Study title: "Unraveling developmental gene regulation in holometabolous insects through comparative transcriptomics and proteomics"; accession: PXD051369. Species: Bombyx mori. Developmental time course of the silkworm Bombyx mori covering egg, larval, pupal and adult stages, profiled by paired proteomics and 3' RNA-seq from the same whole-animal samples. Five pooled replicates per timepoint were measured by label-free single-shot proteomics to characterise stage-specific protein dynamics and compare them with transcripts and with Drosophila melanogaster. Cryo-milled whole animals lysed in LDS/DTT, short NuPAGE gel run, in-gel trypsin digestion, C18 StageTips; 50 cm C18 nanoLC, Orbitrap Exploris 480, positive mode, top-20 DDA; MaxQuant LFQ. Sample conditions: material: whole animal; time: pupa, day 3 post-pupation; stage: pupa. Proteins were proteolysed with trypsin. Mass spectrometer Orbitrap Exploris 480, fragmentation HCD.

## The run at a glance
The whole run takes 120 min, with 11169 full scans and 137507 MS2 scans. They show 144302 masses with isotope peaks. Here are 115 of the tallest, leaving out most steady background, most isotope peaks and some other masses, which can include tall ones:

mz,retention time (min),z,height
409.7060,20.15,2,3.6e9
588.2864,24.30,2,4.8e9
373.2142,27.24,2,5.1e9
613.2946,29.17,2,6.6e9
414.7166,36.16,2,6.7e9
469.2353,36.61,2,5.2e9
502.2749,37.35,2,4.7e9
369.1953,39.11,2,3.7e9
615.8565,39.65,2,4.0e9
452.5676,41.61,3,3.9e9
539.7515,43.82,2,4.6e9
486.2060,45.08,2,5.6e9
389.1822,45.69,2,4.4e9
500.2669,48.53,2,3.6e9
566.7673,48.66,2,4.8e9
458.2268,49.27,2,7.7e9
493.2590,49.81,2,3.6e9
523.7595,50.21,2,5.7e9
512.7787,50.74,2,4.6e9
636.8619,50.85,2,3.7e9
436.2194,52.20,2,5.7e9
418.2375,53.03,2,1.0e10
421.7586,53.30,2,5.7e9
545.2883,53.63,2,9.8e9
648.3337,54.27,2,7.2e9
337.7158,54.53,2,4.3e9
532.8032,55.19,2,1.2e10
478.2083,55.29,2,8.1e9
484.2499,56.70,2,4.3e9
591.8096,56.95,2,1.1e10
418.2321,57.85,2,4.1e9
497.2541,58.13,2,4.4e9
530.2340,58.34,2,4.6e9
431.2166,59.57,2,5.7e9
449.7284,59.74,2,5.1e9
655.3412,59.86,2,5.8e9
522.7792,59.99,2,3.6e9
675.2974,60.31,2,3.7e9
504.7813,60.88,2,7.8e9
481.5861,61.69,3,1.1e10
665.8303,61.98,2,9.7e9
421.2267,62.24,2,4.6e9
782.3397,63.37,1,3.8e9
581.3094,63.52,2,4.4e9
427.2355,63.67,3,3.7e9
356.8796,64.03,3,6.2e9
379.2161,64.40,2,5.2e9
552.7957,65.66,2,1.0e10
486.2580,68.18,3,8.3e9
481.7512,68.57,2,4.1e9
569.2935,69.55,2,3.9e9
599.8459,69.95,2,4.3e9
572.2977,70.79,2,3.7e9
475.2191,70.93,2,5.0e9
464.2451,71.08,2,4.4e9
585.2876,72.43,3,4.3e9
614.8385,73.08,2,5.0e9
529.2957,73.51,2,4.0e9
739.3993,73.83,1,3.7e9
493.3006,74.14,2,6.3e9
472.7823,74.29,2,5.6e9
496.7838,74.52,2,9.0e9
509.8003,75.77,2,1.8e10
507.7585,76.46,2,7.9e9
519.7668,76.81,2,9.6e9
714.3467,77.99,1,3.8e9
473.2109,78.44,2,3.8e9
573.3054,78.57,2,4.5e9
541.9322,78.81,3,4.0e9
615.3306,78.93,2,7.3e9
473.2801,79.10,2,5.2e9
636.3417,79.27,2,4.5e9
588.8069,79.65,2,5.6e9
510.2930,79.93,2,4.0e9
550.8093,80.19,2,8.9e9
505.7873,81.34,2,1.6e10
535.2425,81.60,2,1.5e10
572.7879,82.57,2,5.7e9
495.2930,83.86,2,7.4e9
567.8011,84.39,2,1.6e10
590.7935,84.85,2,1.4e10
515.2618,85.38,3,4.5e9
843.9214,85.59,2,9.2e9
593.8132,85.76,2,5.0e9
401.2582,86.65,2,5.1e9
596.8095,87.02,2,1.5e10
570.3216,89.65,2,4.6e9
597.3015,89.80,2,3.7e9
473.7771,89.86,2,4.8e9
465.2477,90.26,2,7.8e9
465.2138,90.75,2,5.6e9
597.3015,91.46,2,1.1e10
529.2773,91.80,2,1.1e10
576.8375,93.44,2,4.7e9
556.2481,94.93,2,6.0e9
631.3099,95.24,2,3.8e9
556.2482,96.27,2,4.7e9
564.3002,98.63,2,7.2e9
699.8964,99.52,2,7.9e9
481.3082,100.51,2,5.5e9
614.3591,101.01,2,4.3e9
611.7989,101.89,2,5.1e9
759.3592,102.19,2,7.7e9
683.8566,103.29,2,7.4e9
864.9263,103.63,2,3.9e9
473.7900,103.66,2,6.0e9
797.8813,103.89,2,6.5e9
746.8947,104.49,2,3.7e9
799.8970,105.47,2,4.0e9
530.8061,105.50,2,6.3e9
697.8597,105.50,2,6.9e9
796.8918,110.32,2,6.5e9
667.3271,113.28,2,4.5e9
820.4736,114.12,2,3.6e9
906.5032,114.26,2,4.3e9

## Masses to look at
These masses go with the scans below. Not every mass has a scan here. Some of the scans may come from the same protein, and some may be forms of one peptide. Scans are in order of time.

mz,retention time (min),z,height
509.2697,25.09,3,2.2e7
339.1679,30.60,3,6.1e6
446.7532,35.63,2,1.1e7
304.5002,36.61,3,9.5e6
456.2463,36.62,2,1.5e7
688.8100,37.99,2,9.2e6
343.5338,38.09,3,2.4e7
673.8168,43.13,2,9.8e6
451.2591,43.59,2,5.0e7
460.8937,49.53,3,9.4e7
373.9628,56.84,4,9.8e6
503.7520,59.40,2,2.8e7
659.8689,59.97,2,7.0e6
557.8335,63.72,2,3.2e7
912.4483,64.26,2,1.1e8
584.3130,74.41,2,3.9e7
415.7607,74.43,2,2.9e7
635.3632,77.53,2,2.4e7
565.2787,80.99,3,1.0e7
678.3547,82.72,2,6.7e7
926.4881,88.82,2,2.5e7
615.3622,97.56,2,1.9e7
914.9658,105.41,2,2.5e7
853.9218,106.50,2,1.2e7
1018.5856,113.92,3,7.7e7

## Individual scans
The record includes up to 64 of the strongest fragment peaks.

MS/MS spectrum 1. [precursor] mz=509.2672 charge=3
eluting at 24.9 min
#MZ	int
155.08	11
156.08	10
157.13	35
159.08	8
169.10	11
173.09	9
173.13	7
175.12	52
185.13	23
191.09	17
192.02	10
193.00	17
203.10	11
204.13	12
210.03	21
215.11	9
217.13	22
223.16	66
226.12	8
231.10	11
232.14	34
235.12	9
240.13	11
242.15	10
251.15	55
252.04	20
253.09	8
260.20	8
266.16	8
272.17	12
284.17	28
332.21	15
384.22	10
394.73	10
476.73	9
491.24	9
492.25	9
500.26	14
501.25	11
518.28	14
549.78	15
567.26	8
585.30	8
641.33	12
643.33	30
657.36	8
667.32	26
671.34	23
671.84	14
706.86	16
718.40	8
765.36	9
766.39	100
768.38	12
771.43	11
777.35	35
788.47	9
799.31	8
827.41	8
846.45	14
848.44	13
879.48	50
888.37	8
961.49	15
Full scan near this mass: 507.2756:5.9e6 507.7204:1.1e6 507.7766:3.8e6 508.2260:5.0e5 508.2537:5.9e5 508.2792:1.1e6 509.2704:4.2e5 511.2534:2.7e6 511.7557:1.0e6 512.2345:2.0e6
What each peak is:
a2 157.13
b2 185.13
y2-H2O 266.16
y2 284.17
y4 518.28
y10++ 549.78
y11++ 585.30
y13++ 671.34
y14++ 706.86
y6 718.40
y7-H2O 771.43
y8 846.45
y9 961.49
Best candidate: LAATAHDGALSPHHK
Reliability: high, 99%
Competing matches: none
From: Bm8 interacting protein 2-11 (100463492, D5MTP2)

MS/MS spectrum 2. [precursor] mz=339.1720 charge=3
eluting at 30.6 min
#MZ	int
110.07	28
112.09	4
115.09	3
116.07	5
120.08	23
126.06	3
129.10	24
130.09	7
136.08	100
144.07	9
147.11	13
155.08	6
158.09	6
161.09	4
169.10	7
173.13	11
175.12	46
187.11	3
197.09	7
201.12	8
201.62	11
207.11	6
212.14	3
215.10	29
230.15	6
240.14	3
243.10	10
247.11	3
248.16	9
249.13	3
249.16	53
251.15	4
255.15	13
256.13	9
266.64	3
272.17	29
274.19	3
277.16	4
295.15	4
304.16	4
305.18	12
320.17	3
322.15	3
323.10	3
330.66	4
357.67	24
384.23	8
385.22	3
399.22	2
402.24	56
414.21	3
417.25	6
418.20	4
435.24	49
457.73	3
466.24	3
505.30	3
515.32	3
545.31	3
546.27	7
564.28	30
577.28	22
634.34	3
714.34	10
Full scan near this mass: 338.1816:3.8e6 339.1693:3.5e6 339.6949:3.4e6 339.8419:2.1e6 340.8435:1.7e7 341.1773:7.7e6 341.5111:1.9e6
What each peak is:
Imm-H 110.07
Imm-R-NH3 112.09
y1-NH3 158.09
a2 161.09
y1 175.12
y2 304.16
y5++ 357.67
y6++ 414.21
y3 417.25
y7++ 457.73
y4 577.28
y5 714.34
Best candidate: TSLHC[+57.0215]IER
Reliability: high, 99%
Competing matches: none
From: carnitine O-palmitoyltransferase (101737109, A0A8R2AIX3)

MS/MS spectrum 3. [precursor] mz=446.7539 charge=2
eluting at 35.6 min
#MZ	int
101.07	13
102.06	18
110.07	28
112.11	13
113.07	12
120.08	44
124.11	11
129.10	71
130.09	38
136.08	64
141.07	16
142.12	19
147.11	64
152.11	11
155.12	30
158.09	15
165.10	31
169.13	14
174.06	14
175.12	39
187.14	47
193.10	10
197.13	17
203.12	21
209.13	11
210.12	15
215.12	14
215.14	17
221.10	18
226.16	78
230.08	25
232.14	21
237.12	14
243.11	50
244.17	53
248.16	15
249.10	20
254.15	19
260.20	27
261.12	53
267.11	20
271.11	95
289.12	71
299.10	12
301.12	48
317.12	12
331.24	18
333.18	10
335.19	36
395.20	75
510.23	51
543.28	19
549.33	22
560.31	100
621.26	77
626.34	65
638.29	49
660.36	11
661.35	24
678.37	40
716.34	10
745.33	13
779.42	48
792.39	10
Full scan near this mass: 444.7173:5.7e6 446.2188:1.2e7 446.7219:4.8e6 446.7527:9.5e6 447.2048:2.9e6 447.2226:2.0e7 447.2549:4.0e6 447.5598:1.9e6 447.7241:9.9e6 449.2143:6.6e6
What each peak is:
Imm-E 102.06
y1-H2O 129.10
y1-NH3 130.09
y1 147.11
a2 187.14
b2-H2O 197.13
b2 215.14
y2 248.16
y3 335.19
y5 549.33
y6-H2O 660.36
y6 678.37
y7 779.42
Best candidate: LTETISTK
Reliability: high, 99%
Competing matches: none
From: Bm8 interacting protein 2-11 (100463492, D5MTP2)

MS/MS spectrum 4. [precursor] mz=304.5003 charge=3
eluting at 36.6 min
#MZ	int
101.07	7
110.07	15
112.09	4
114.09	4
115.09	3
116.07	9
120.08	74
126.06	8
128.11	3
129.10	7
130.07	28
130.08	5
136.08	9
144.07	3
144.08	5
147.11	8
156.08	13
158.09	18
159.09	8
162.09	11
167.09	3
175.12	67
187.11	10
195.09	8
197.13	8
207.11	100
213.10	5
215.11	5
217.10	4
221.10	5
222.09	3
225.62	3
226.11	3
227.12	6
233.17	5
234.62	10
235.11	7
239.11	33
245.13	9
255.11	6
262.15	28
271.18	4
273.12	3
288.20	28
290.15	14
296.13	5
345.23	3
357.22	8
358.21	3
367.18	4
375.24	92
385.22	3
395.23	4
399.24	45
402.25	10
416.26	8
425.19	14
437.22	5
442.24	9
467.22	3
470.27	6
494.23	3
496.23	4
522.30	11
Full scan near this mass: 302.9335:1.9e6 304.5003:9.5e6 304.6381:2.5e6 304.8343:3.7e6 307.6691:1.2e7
What each peak is:
Imm-Q 101.07
Imm-H 110.07
Imm-R-NH3 112.09
y1-NH3 158.09
Imm-W 159.09
y1 175.12
b3++ 213.10
b2-H2O 221.10
b2 239.11
y2-NH3 271.18
y2 288.20
y3-NH3 399.24
y3 416.26
b3 425.19
y4-NH3 470.27
b4 496.23
Best candidate: THWAQIR
Reliability: high, 98%
Competing matches: none
From: carnitine O-palmitoyltransferase (101737109, A0A8R2AIX3)

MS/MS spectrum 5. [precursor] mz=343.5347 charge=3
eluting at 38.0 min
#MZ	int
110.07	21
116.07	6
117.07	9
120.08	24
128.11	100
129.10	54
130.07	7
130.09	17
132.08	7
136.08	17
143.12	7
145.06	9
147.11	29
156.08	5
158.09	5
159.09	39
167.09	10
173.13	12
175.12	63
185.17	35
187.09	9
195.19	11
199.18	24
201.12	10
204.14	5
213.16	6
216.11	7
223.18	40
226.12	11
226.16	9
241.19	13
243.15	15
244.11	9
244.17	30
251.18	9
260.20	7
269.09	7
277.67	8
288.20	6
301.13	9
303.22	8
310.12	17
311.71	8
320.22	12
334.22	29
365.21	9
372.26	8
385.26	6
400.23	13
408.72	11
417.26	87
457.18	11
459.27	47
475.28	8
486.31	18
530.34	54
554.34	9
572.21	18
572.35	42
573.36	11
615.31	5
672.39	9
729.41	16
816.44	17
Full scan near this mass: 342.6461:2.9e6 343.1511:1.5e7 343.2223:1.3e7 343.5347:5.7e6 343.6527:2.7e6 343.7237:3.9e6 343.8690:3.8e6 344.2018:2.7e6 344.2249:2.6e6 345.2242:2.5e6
What each peak is:
y1-H2O 129.10
y1-NH3 130.09
y1 147.11
Imm-W 159.09
a2 185.17
b2 213.16
y2-H2O 226.16
y2 244.17
y6++ 365.21
y3 372.26
y7++ 408.72
y4 486.31
y5 672.39
y6 729.41
y7 816.44
Best candidate: VLSGWNKPK
Reliability: high, 99%
Competing matches: none
From: carnitine O-palmitoyltransferase (101737109, A0A8R2AIX3)

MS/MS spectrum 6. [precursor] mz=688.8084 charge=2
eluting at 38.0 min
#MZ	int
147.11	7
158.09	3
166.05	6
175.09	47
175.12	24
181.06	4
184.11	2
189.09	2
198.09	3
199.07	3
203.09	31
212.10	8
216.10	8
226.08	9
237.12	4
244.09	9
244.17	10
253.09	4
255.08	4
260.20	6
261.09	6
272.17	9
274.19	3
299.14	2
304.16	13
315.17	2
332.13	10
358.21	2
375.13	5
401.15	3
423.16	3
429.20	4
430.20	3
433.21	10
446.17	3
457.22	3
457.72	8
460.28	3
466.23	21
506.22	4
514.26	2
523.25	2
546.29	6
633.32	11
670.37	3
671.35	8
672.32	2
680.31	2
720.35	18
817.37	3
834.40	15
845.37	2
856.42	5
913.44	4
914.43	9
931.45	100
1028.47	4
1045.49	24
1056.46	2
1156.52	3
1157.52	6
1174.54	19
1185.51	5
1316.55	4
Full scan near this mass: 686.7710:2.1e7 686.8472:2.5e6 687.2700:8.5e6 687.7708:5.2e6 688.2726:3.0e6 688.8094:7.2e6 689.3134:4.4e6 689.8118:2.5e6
What each peak is:
y1-NH3 158.09
a2 175.09
y1 175.12
internal-NP-CO 184.11
b2 203.09
internal-NP 212.10
internal-EN-CO 216.10
internal-EN-H2O 226.08
internal-EN 244.09
internal-ME 261.09
internal-PNS 299.14
y2 304.16
b3 332.13
internal-MEN 375.13
y3 433.21
b4 446.17
y8-H2O++ 457.22
y8-NH3++ 457.72
y8++ 466.23
y9++ 523.25
y4 546.29
y5 633.32
y6 720.35
y7-NH3 817.37
y7 834.40
y8-H2O 913.44
y8-NH3 914.43
y8 931.45
y9-NH3 1028.47
y9 1045.49
y10-H2O 1156.52
y10-NH3 1157.52
y10 1174.54
Best candidate: AMENPNSSIEER
Reliability: high, 99%
Competing matches: none
From: carnitine O-palmitoyltransferase (101737109, A0A8R2AIX3)

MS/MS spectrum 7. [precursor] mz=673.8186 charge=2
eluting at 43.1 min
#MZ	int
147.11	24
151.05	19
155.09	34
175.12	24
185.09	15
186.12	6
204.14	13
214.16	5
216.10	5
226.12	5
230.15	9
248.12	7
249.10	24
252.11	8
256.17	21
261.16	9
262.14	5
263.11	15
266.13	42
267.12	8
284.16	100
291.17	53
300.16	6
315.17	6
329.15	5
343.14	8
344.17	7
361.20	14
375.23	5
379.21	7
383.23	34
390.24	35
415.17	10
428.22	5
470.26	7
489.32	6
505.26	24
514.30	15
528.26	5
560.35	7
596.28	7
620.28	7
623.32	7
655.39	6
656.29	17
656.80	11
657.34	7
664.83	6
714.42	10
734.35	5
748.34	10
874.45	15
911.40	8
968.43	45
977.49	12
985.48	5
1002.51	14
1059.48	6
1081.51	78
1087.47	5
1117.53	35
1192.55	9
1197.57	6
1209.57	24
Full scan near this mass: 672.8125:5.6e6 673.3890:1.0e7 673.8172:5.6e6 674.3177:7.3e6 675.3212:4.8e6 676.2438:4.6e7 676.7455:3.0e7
What each peak is:
y1 175.12
b2-H2O 248.12
b2-NH3 249.10
b2 266.13
b3-H2O 361.20
b3 379.21
y5 505.26
y11-H2O++ 596.28
y6 620.28
y7 748.34
y8 911.40
y9 968.43
y10 1081.51
y11-NH3 1192.55
y11 1209.57
Best candidate: HQLGYQDAMAGR
Reliability: high, 99%
Competing matches: none
From: carnitine O-palmitoyltransferase (101737109, A0A8R2AIX3)

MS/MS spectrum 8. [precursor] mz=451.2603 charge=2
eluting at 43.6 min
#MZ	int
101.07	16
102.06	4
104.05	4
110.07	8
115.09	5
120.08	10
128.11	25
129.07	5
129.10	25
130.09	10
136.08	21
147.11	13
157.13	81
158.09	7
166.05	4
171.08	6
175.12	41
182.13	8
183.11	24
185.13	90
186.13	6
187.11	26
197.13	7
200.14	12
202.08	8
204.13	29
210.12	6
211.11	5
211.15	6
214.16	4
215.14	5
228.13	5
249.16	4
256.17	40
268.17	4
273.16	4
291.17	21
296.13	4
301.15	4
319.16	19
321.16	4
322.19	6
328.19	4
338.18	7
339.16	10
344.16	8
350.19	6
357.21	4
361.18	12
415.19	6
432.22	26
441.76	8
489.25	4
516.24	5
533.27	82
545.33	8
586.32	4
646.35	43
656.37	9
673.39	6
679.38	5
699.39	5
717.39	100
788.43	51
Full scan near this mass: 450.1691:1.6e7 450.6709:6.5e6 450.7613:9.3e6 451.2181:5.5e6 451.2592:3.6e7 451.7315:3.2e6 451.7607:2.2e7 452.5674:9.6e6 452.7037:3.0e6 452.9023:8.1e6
What each peak is:
internal-AG-CO 101.07
Imm-E 102.06
internal-AG 129.07
a2 157.13
y1-NH3 158.09
y1 175.12
b2 185.13
internal-LT-H2O 197.13
internal-LT 215.14
b3 256.17
y3-NH3 344.16
y7-H2O++ 350.19
internal-AALT 357.21
y3 361.18
y4-NH3 415.19
y4 432.22
y5-NH3 516.24
y5 533.27
y6 646.35
y7 717.39
y8 788.43
Best candidate: LAALTAGER
Reliability: high, 99%
Competing matches: none
From: carnitine O-palmitoyltransferase (101737109, A0A8R2AIX3)

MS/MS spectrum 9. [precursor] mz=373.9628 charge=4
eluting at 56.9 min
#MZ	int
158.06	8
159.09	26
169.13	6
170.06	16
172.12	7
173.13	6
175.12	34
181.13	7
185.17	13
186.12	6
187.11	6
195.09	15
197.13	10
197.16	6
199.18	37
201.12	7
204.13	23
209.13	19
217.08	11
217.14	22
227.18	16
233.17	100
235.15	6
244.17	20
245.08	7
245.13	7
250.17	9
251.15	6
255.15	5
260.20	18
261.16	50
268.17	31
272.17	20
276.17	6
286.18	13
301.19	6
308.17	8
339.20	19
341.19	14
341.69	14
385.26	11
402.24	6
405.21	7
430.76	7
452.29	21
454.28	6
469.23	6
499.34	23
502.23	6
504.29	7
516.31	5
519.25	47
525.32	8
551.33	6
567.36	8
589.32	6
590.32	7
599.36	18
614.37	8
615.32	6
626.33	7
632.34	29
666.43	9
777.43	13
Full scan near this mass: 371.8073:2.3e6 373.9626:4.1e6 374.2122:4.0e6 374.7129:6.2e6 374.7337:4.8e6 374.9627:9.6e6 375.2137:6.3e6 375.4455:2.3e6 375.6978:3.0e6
What each peak is:
y2-H2O 186.12
y2-NH3 187.11
y2 204.13
b3-H2O 339.20
y3 341.19
y8++ 430.76
y4 454.28
b4-NH3 469.23
y9++ 504.29
y5 567.36
b5-H2O 615.32
y11++ 626.33
y6 666.43
Best candidate: KLDEFGHVLLHGK
Reliability: fairly high, 90%
Competing matches: none
From: carnitine O-palmitoyltransferase (101737109, A0A8R2AIX3)

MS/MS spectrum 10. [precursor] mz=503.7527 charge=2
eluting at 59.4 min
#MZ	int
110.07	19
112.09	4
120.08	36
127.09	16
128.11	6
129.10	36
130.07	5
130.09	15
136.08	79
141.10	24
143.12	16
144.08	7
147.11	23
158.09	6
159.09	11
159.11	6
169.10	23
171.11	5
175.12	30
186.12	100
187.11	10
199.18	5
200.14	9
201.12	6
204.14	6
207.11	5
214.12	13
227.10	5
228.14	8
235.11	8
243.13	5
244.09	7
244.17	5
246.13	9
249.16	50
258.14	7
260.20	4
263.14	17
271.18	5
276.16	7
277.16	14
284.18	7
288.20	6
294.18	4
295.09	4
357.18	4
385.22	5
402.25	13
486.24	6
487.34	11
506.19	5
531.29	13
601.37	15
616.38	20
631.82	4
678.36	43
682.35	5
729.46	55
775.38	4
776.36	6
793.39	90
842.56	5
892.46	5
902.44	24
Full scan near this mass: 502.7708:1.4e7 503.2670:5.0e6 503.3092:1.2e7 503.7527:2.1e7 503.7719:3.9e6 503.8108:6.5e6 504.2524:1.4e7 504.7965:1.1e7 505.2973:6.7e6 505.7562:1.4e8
What each peak is:
Imm-R-NH3 112.09
Imm-F 120.08
y1-NH3 158.09
y1 175.12
a2 186.12
b2 214.12
y2-NH3 271.18
y2 288.20
internal-ENI 357.18
y3-NH3 385.22
y3 402.25
internal-DFEN 506.19
y4 531.29
y5 678.36
y6-H2O 775.38
y6-NH3 776.36
y6 793.39
y7 892.46
Best candidate: NVDFENIR
Reliability: high, 99%
Competing matches: none
From: Bm8 interacting protein 2-11 (100463492, D5MTP2)

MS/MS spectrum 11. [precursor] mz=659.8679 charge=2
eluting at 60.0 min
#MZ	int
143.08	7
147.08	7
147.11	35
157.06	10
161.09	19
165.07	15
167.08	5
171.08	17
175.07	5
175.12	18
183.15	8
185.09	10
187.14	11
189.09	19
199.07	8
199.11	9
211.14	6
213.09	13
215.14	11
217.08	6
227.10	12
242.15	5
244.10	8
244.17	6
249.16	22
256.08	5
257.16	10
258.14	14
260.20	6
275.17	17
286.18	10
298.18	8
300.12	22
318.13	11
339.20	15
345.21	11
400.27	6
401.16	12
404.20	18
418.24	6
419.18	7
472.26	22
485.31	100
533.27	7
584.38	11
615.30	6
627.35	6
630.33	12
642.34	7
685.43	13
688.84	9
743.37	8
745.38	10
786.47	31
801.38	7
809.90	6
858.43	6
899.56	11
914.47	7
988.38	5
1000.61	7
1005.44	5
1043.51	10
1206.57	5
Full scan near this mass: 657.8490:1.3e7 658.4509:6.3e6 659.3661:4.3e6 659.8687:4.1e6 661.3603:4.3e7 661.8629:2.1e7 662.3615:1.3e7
What each peak is:
y1 147.11
a2 161.09
b2-H2O 171.08
internal-PI-CO 183.15
internal-TL-CO 187.14
b2 189.09
internal-SE-H2O 199.07
internal-PI 211.14
internal-TL 215.14
internal-SE 217.08
internal-IQ 242.15
y2-H2O 257.16
y2-NH3 258.14
y2 275.17
internal-TVP 298.18
b3-H2O 300.12
b3 318.13
internal-PIQ 339.20
b4-H2O 401.16
b4 419.18
y4 485.31
y5 584.38
b6-H2O 615.30
y6 685.43
y7 786.47
y8 899.56
y9 1000.61
Best candidate: TSETLTTVPIQK as its M+1 isotope
Reliability: high, 99%
Competing matches: none
From: Bm8 interacting protein 2-11 (100463492, D5MTP2)

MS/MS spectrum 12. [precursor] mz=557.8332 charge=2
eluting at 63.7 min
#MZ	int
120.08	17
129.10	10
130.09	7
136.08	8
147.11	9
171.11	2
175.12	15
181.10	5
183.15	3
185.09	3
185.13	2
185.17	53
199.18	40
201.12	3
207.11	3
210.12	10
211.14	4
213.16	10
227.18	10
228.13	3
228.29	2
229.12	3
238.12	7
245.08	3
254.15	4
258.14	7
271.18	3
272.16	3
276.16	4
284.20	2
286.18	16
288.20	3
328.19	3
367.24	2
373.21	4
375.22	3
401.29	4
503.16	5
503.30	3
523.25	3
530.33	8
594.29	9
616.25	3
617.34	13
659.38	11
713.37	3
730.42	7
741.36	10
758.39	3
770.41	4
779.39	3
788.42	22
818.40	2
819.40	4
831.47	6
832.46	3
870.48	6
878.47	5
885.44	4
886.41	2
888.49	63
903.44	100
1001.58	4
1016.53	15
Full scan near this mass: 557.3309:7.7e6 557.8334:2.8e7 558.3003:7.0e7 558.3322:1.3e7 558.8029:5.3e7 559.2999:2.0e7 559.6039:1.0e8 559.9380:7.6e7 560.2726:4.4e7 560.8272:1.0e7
What each peak is:
y1 175.12
a2 199.18
b2 227.18
internal-IGT-H2O 254.15
internal-IGT 272.16
b3 284.20
b4-H2O 367.24
y4 503.30
y5 617.34
y6 730.42
y7 831.47
y8-H2O 870.48
y8 888.49
y9 1001.58
Best candidate: LIGTINSLQR
Reliability: fairly high, 95%
Competing matches: none
From: Bm8 interacting protein 2-11 (100463492, D5MTP2)

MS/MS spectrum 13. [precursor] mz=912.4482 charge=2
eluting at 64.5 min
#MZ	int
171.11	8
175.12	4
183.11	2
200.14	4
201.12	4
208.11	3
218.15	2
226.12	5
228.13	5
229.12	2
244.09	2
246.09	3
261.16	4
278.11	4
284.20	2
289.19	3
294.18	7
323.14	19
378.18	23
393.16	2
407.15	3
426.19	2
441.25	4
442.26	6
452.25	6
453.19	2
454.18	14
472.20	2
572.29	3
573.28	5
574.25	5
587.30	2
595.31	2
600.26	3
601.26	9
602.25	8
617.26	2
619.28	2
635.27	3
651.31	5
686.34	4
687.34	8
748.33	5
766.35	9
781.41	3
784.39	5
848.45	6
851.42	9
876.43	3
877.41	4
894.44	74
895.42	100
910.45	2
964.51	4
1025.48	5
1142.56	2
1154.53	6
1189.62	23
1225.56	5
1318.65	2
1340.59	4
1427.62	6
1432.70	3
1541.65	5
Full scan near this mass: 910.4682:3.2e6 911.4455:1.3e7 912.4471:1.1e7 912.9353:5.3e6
What each peak is:
y1 175.12
a2 201.12
b2 229.12
y11++ 595.31
b5-H2O 617.26
b5 635.27
y6 651.31
y8 851.42
y9 964.51
y11 1189.62
y12 1318.65
y13 1432.70
Best candidate: EVYNEPQISISQSSSR
Reliability: fairly high, 90%
Competing matches: none
From: Bm8 interacting protein 2-11 (100463492, D5MTP2)
Further peaks fit a co-eluting peptide: AVLNSDAEDESEIYAAK, 2+, precursor 912.93. Ions: b2 171.11, y2 218.15, b3 284.20, y3 289.19, y4 452.25, y7 781.41, y8 910.45, y9 1025.48, y10 1154.53, y11 1225.56, y12 1340.59, y13 1427.62, y14 1541.65

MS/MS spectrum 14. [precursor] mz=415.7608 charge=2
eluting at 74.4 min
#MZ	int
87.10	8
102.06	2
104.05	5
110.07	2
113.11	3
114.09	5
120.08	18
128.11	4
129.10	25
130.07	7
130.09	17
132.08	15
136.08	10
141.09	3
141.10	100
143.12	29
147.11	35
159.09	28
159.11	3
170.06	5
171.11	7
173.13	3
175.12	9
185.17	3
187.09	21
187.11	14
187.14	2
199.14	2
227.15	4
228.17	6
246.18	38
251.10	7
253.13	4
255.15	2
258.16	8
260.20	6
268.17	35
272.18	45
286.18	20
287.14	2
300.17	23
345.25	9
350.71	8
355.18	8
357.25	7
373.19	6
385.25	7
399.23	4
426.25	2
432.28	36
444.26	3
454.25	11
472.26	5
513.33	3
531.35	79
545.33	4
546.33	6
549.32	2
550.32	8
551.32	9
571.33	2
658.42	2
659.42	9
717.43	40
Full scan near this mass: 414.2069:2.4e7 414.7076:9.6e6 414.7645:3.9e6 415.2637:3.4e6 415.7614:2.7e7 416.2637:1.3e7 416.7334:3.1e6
What each peak is:
y1-H2O 129.10
y1-NH3 130.09
y1 147.11
Imm-W 159.09
internal-VS-CO 159.11
internal-VS 187.11
internal-VV 199.14
y2-H2O 228.17
y2 246.18
a2 272.18
b2 300.17
y3 345.25
y6-NH3++ 350.71
internal-WVS-H2O 355.18
internal-WVS 373.19
internal-VSVV 385.25
y4 432.28
internal-WVSV 472.26
y5 531.35
y6 717.43
Best candidate: LWVSVVK
Reliability: high, 99%
Competing matches: none
From: carnitine O-palmitoyltransferase (101737109, A0A8R2AIX3)

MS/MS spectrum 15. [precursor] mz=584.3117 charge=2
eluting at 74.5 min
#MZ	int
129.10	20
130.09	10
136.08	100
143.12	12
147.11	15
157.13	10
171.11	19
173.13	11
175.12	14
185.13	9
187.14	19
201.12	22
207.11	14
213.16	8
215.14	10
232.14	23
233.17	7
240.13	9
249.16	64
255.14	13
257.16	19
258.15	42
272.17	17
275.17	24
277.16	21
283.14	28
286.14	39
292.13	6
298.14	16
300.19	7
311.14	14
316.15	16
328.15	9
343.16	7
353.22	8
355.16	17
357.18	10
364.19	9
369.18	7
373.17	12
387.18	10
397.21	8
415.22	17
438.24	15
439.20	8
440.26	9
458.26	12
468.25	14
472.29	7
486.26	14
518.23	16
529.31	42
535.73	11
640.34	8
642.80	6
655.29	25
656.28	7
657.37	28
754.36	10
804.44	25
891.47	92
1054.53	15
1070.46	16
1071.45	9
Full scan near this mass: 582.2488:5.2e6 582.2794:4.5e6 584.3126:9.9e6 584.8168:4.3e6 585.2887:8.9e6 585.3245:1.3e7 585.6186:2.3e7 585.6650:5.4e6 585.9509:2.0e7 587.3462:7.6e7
What each peak is:
Imm-Y 136.08
y1 175.12
internal-GSL-H2O 240.13
a2 249.16
y2-NH3 255.14
internal-GSL 258.15
y2 272.17
b2 277.16
b3 364.19
y4 472.29
y5 529.31
y6-NH3 640.34
y6 657.37
y7 804.44
y8 891.47
y9 1054.53
Best candidate: LYSFQGSLPR
Reliability: high, 99%
Competing matches: none
From: carnitine O-palmitoyltransferase (101737109, A0A8R2AIX3)
Further peaks fit a co-eluting peptide: DGLALTLSNDVHGNDGR, 3+, precursor 585.29. Ions: y2 232.14, b3 286.14, b4 357.18, y5 518.23, y6 655.29, y7 754.36, y10 1070.46

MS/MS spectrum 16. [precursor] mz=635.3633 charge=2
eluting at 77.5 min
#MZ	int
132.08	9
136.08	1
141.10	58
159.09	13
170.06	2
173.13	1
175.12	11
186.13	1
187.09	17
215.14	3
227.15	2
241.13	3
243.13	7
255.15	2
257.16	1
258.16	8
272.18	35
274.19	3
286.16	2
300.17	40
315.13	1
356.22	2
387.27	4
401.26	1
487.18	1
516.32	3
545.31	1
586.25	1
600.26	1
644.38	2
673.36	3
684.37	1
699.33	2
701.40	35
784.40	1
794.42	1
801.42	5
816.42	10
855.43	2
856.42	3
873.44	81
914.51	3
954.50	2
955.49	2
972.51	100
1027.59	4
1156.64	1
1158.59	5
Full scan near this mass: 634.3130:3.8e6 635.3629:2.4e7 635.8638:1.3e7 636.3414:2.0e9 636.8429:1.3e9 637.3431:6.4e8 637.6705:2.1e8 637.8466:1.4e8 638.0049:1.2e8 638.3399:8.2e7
What each peak is:
y1 175.12
a2 215.14
b2 243.13
b3 356.22
y4 545.31
y5 673.36
y6-NH3 784.40
y6 801.42
y7 914.51
y8 1027.59
y9 1156.64
Best candidate: IELLQQELQR
Reliability: fairly high, 90%
Competing matches: none
From: Bm8 interacting protein 2-11 (100463492, D5MTP2)

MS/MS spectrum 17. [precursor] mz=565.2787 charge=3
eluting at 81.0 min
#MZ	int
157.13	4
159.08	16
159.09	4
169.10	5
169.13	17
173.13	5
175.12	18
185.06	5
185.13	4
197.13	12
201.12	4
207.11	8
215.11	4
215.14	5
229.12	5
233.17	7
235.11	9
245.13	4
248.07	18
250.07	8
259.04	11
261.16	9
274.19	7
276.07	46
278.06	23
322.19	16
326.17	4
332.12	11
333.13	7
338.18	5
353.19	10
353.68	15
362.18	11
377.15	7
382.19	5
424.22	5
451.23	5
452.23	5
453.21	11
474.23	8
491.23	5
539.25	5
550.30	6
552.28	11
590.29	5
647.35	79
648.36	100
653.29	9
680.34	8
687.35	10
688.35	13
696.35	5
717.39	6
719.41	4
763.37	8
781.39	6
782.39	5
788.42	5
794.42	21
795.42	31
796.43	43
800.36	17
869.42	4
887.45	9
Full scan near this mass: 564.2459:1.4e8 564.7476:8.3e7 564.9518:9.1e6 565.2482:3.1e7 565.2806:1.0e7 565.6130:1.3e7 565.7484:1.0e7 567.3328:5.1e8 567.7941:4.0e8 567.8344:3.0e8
What each peak is:
a2 173.13
b2 201.12
y2 261.16
b3 338.18
b7-H2O++ 382.19
y3 424.22
b4 453.21
y4 539.25
b5 552.28
y5 653.29
b6 680.34
b7-H2O 763.37
b7 781.39
y6 800.36
Best candidate: SLHDVQTLFNDYNK
Reliability: fairly high, 90%
Competing matches: none
From: carnitine O-palmitoyltransferase (101737109, A0A8R2AIX3)

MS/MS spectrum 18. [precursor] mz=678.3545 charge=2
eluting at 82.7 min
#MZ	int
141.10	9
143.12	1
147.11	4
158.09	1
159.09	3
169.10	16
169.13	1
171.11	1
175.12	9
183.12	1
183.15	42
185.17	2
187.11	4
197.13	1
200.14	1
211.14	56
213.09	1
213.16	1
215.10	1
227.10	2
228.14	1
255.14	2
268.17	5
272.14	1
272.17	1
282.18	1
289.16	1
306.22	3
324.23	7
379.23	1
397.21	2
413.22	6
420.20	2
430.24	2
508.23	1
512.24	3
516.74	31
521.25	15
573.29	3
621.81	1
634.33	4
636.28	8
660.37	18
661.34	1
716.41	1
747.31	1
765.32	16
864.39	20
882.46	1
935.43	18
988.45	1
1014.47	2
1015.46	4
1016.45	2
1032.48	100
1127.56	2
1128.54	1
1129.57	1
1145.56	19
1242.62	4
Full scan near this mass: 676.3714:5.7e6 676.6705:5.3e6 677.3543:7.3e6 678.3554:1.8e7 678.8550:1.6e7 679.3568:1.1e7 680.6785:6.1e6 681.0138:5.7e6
What each peak is:
internal-PA-CO 141.10
internal-AV-CO 143.12
y1-NH3 158.09
internal-PA 169.10
internal-AV 171.11
y1 175.12
a2 183.15
b2 211.14
internal-PAV 268.17
y2-NH3 272.14
internal-LPA 282.18
y2 289.16
b3-H2O 306.22
b3 324.23
internal-PLPA 379.23
internal-PAVE 397.21
y3 420.20
y9-NH3++ 508.23
internal-PAVED 512.24
y9++ 516.74
y4 521.25
y10++ 573.29
y11++ 621.81
y5 636.28
y6-H2O 747.31
y6 765.32
y7 864.39
y8 935.43
y9-H2O 1014.47
y9-NH3 1015.46
y9 1032.48
y10-H2O 1127.56
y10-NH3 1128.54
y10 1145.56
y11 1242.62
Best candidate: LPLPAVEDTMNR
Reliability: high, 99%
Competing matches: none
From: carnitine O-palmitoyltransferase (101737109, A0A8R2AIX3)

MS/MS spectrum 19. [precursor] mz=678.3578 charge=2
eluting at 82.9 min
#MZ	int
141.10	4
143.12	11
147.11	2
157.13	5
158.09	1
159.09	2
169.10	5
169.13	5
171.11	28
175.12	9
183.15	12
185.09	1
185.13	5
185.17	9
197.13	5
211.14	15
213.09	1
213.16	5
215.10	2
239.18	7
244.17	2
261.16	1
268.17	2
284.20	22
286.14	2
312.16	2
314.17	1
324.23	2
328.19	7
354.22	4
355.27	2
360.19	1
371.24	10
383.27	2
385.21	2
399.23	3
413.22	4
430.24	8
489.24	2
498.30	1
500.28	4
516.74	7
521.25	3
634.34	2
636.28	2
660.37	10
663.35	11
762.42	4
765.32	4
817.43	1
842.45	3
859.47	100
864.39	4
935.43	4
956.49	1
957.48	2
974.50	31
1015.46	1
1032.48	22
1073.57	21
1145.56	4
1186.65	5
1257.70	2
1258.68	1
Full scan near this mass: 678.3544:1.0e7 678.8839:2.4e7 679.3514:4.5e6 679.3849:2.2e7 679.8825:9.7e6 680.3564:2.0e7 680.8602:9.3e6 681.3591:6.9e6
The same precursor as scan 18 and at about the same time. Recurring here: that scan's y4, y5, y6, y7, y8, y9, y9++ and y10.
What each peak is:
y1-NH3 158.09
y1 175.12
a2 183.15
b2 211.14
b3 324.23
y9++ 516.74
y4 521.25
y5 636.28
y6 765.32
y7 864.39
y8 935.43
y9-NH3 1015.46
y9 1032.48
y10 1145.56
Best candidate: LPLPAVEDTMNR
Reliability: fairly high, 90%
Competing matches: none
From: carnitine O-palmitoyltransferase (101737109, A0A8R2AIX3)

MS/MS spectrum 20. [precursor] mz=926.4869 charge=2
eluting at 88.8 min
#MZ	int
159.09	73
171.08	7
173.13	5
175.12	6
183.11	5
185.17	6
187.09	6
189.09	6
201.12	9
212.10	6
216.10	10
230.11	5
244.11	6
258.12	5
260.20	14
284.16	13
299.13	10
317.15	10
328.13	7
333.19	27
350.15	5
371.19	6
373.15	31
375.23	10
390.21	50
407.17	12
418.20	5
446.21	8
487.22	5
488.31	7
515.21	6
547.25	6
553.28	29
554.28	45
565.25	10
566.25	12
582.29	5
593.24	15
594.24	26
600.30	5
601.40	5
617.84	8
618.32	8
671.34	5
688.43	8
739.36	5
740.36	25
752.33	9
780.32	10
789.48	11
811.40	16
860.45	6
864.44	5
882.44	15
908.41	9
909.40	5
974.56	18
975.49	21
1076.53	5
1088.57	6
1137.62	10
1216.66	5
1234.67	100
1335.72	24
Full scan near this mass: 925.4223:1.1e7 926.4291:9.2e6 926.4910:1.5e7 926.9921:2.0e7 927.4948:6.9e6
What each peak is:
a2 173.13
b2-H2O 183.11
b2 201.12
y2 260.20
b3-H2O 284.16
internal-TSQ-H2O 299.13
internal-TSQ 317.15
b4-H2O 371.19
y3 375.23
internal-TSQT 418.20
internal-PYGQ 446.21
y4 488.31
internal-PYGQT 547.25
b6-H2O 600.30
y5 601.40
y11++ 617.84
y6 688.43
y7 789.48
y9 974.56
y10 1137.62
y11-H2O 1216.66
y11 1234.67
y12 1335.72
Best candidate: LSTSQTPYGQTSLLDLK
Reliability: high, 99%
Competing matches: none
From: carnitine O-palmitoyltransferase (101737109, A0A8R2AIX3)

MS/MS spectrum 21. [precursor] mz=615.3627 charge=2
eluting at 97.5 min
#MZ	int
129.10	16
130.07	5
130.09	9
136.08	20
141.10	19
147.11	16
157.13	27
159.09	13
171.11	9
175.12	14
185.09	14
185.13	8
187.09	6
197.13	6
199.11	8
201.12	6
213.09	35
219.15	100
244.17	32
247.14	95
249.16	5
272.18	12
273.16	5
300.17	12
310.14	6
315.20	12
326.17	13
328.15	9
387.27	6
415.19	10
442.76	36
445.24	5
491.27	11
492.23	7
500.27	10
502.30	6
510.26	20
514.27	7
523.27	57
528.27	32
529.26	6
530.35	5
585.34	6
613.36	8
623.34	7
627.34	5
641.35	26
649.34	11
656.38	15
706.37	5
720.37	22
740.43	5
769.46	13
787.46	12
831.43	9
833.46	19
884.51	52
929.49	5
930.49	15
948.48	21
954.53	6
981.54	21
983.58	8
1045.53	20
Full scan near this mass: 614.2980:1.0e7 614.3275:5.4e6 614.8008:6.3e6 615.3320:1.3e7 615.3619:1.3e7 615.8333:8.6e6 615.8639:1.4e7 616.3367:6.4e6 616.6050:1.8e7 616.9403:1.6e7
What each peak is:
y1-H2O 129.10
y1-NH3 130.09
y1 147.11
a2 219.15
y2 244.17
b2 247.14
internal-PTE-H2O 310.14
internal-PTE 328.15
internal-PTES 415.19
y8++ 442.76
internal-PTESL 528.27
internal-PTESLI 641.35
y7 787.46
y8 884.51
y9 983.58
Best candidate: FVVPTESLIPK
Reliability: high, 99%
Competing matches: none
From: Bm8 interacting protein 2-11 (100463492, D5MTP2)

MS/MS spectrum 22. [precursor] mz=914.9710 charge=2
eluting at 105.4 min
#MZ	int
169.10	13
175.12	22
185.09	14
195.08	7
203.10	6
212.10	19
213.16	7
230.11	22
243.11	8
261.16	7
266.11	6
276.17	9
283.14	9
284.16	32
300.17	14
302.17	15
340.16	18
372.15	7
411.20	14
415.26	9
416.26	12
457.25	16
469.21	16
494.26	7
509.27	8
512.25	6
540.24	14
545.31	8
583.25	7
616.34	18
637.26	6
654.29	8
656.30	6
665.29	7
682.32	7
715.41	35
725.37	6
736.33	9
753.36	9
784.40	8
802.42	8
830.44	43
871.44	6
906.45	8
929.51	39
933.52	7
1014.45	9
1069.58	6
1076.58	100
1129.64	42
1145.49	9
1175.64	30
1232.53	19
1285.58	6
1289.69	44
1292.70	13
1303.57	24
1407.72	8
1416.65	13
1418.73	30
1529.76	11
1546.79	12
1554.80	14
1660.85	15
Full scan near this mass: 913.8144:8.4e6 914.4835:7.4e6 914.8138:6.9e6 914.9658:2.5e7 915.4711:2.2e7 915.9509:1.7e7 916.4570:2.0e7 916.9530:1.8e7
What each peak is:
b2 169.10
y1 175.12
internal-PN 212.10
internal-NQ 243.11
b3-NH3 266.11
b3 283.14
internal-PNQ 340.16
internal-NQE 372.15
b4 411.20
y3 416.26
internal-PNQE 469.21
a5 512.25
b5 540.24
y4 545.31
internal-PNQEN 583.25
y5 616.34
b6-NH3 637.26
b6 654.29
internal-PNQENV 682.32
y6 715.41
b7-NH3 736.33
b7 753.36
y7 830.44
prec-NH3++ 906.45
y8 929.51
y9 1076.58
y10 1175.64
y11 1289.69
y12 1418.73
y13-NH3 1529.76
y13 1546.79
y14 1660.85
Best candidate: APNQENVFVDVAEQLR
Reliability: fairly high, 90%
Competing matches: none
From: Bm8 interacting protein 2-11 (100463492, D5MTP2)

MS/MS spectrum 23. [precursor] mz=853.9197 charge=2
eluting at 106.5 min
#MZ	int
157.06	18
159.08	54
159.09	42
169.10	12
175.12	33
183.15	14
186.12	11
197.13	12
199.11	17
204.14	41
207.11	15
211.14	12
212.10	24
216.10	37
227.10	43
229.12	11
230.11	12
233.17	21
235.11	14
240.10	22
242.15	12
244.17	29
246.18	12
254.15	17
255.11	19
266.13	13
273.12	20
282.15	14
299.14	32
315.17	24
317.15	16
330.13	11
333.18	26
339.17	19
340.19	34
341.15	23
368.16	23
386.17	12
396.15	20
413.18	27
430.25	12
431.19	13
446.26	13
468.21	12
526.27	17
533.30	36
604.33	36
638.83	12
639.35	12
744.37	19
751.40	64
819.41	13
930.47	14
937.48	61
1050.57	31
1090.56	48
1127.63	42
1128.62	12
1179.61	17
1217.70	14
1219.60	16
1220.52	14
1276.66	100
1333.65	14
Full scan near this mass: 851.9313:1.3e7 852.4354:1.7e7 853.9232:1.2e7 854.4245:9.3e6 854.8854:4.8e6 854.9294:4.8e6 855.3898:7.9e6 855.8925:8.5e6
What each peak is:
b2 159.08
Imm-W 159.09
y2-H2O 186.12
internal-PE-CO 199.11
y2 204.14
internal-NP 212.10
b3 216.10
internal-PE 227.10
internal-AGT 230.11
internal-GTN-H2O 255.11
internal-GTN 273.12
b4-H2O 299.14
y3-H2O 315.17
b4 317.15
y3 333.18
internal-PEL 340.19
internal-NPE 341.15
b5-H2O 413.18
b5 431.19
y4 446.26
internal-PELW 526.27
y5 533.30
y6 604.33
y11++ 638.83
internal-PELWFA 744.37
y7 751.40
y8 937.48
y9 1050.57
y10 1179.61
y11 1276.66
Best candidate: SAGTNPELWFASIEGK
Reliability: fairly high, 90%
Competing matches: none
From: Bm8 interacting protein 2-11 (100463492, D5MTP2)

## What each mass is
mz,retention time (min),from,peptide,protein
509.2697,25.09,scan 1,LAATAHDGALSPHHK,Bm8 interacting protein 2-11 (D5MTP2)
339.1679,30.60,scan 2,TSLHC[+57.0215]IER,carnitine O-palmitoyltransferase (A0A8R2AIX3)
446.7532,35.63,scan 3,LTETISTK,Bm8 interacting protein 2-11 (D5MTP2)
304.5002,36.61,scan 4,THWAQIR,carnitine O-palmitoyltransferase (A0A8R2AIX3)
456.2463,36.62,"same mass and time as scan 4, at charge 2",THWAQIR,carnitine O-palmitoyltransferase (A0A8R2AIX3)
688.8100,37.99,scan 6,AMENPNSSIEER,carnitine O-palmitoyltransferase (A0A8R2AIX3)
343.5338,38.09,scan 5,VLSGWNKPK,carnitine O-palmitoyltransferase (A0A8R2AIX3)
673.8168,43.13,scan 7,HQLGYQDAMAGR,carnitine O-palmitoyltransferase (A0A8R2AIX3)
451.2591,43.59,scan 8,LAALTAGER,carnitine O-palmitoyltransferase (A0A8R2AIX3)
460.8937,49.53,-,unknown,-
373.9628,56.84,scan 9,KLDEFGHVLLHGK,carnitine O-palmitoyltransferase (A0A8R2AIX3)
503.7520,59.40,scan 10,NVDFENIR,Bm8 interacting protein 2-11 (D5MTP2)
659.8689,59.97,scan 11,TSETLTTVPIQK as its M+1 isotope,Bm8 interacting protein 2-11 (D5MTP2)
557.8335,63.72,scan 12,LIGTINSLQR,Bm8 interacting protein 2-11 (D5MTP2)
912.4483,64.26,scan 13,EVYNEPQISISQSSSR,Bm8 interacting protein 2-11 (D5MTP2)
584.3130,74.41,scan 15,LYSFQGSLPR,carnitine O-palmitoyltransferase (A0A8R2AIX3)
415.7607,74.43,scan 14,LWVSVVK,carnitine O-palmitoyltransferase (A0A8R2AIX3)
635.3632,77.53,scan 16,IELLQQELQR,Bm8 interacting protein 2-11 (D5MTP2)
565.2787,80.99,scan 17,SLHDVQTLFNDYNK,carnitine O-palmitoyltransferase (A0A8R2AIX3)
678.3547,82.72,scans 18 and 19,LPLPAVEDTMNR,carnitine O-palmitoyltransferase (A0A8R2AIX3)
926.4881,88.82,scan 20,LSTSQTPYGQTSLLDLK,carnitine O-palmitoyltransferase (A0A8R2AIX3)
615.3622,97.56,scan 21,FVVPTESLIPK,Bm8 interacting protein 2-11 (D5MTP2)
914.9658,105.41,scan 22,APNQENVFVDVAEQLR,Bm8 interacting protein 2-11 (D5MTP2)
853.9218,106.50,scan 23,SAGTNPELWFASIEGK,Bm8 interacting protein 2-11 (D5MTP2)
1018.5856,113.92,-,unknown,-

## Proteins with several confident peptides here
- Scans 1, 3, 10, 11, 12, 13, 16, 21, 22 and 23: 10 peptides of Bm8 interacting protein 2-11 (100463492, D5MTP2). These scans cover residues 66-81, 102-112, 173-180, 260-271, 313-328, 461-468, 615-630, 875-884, 1171-1180 and 1238-1252 of its 1410 residues.
- Scans 2, 4, 5, 6, 7, 8, 9, 14, 15, 17, 18, 19 and 20: 12 peptides of carnitine O-palmitoyltransferase (101737109, A0A8R2AIX3). These scans cover residues 148-185, 379-394, 405-412, 433-445, 616-627, 638-649, 682-698 and 755-768 of its 778 residues.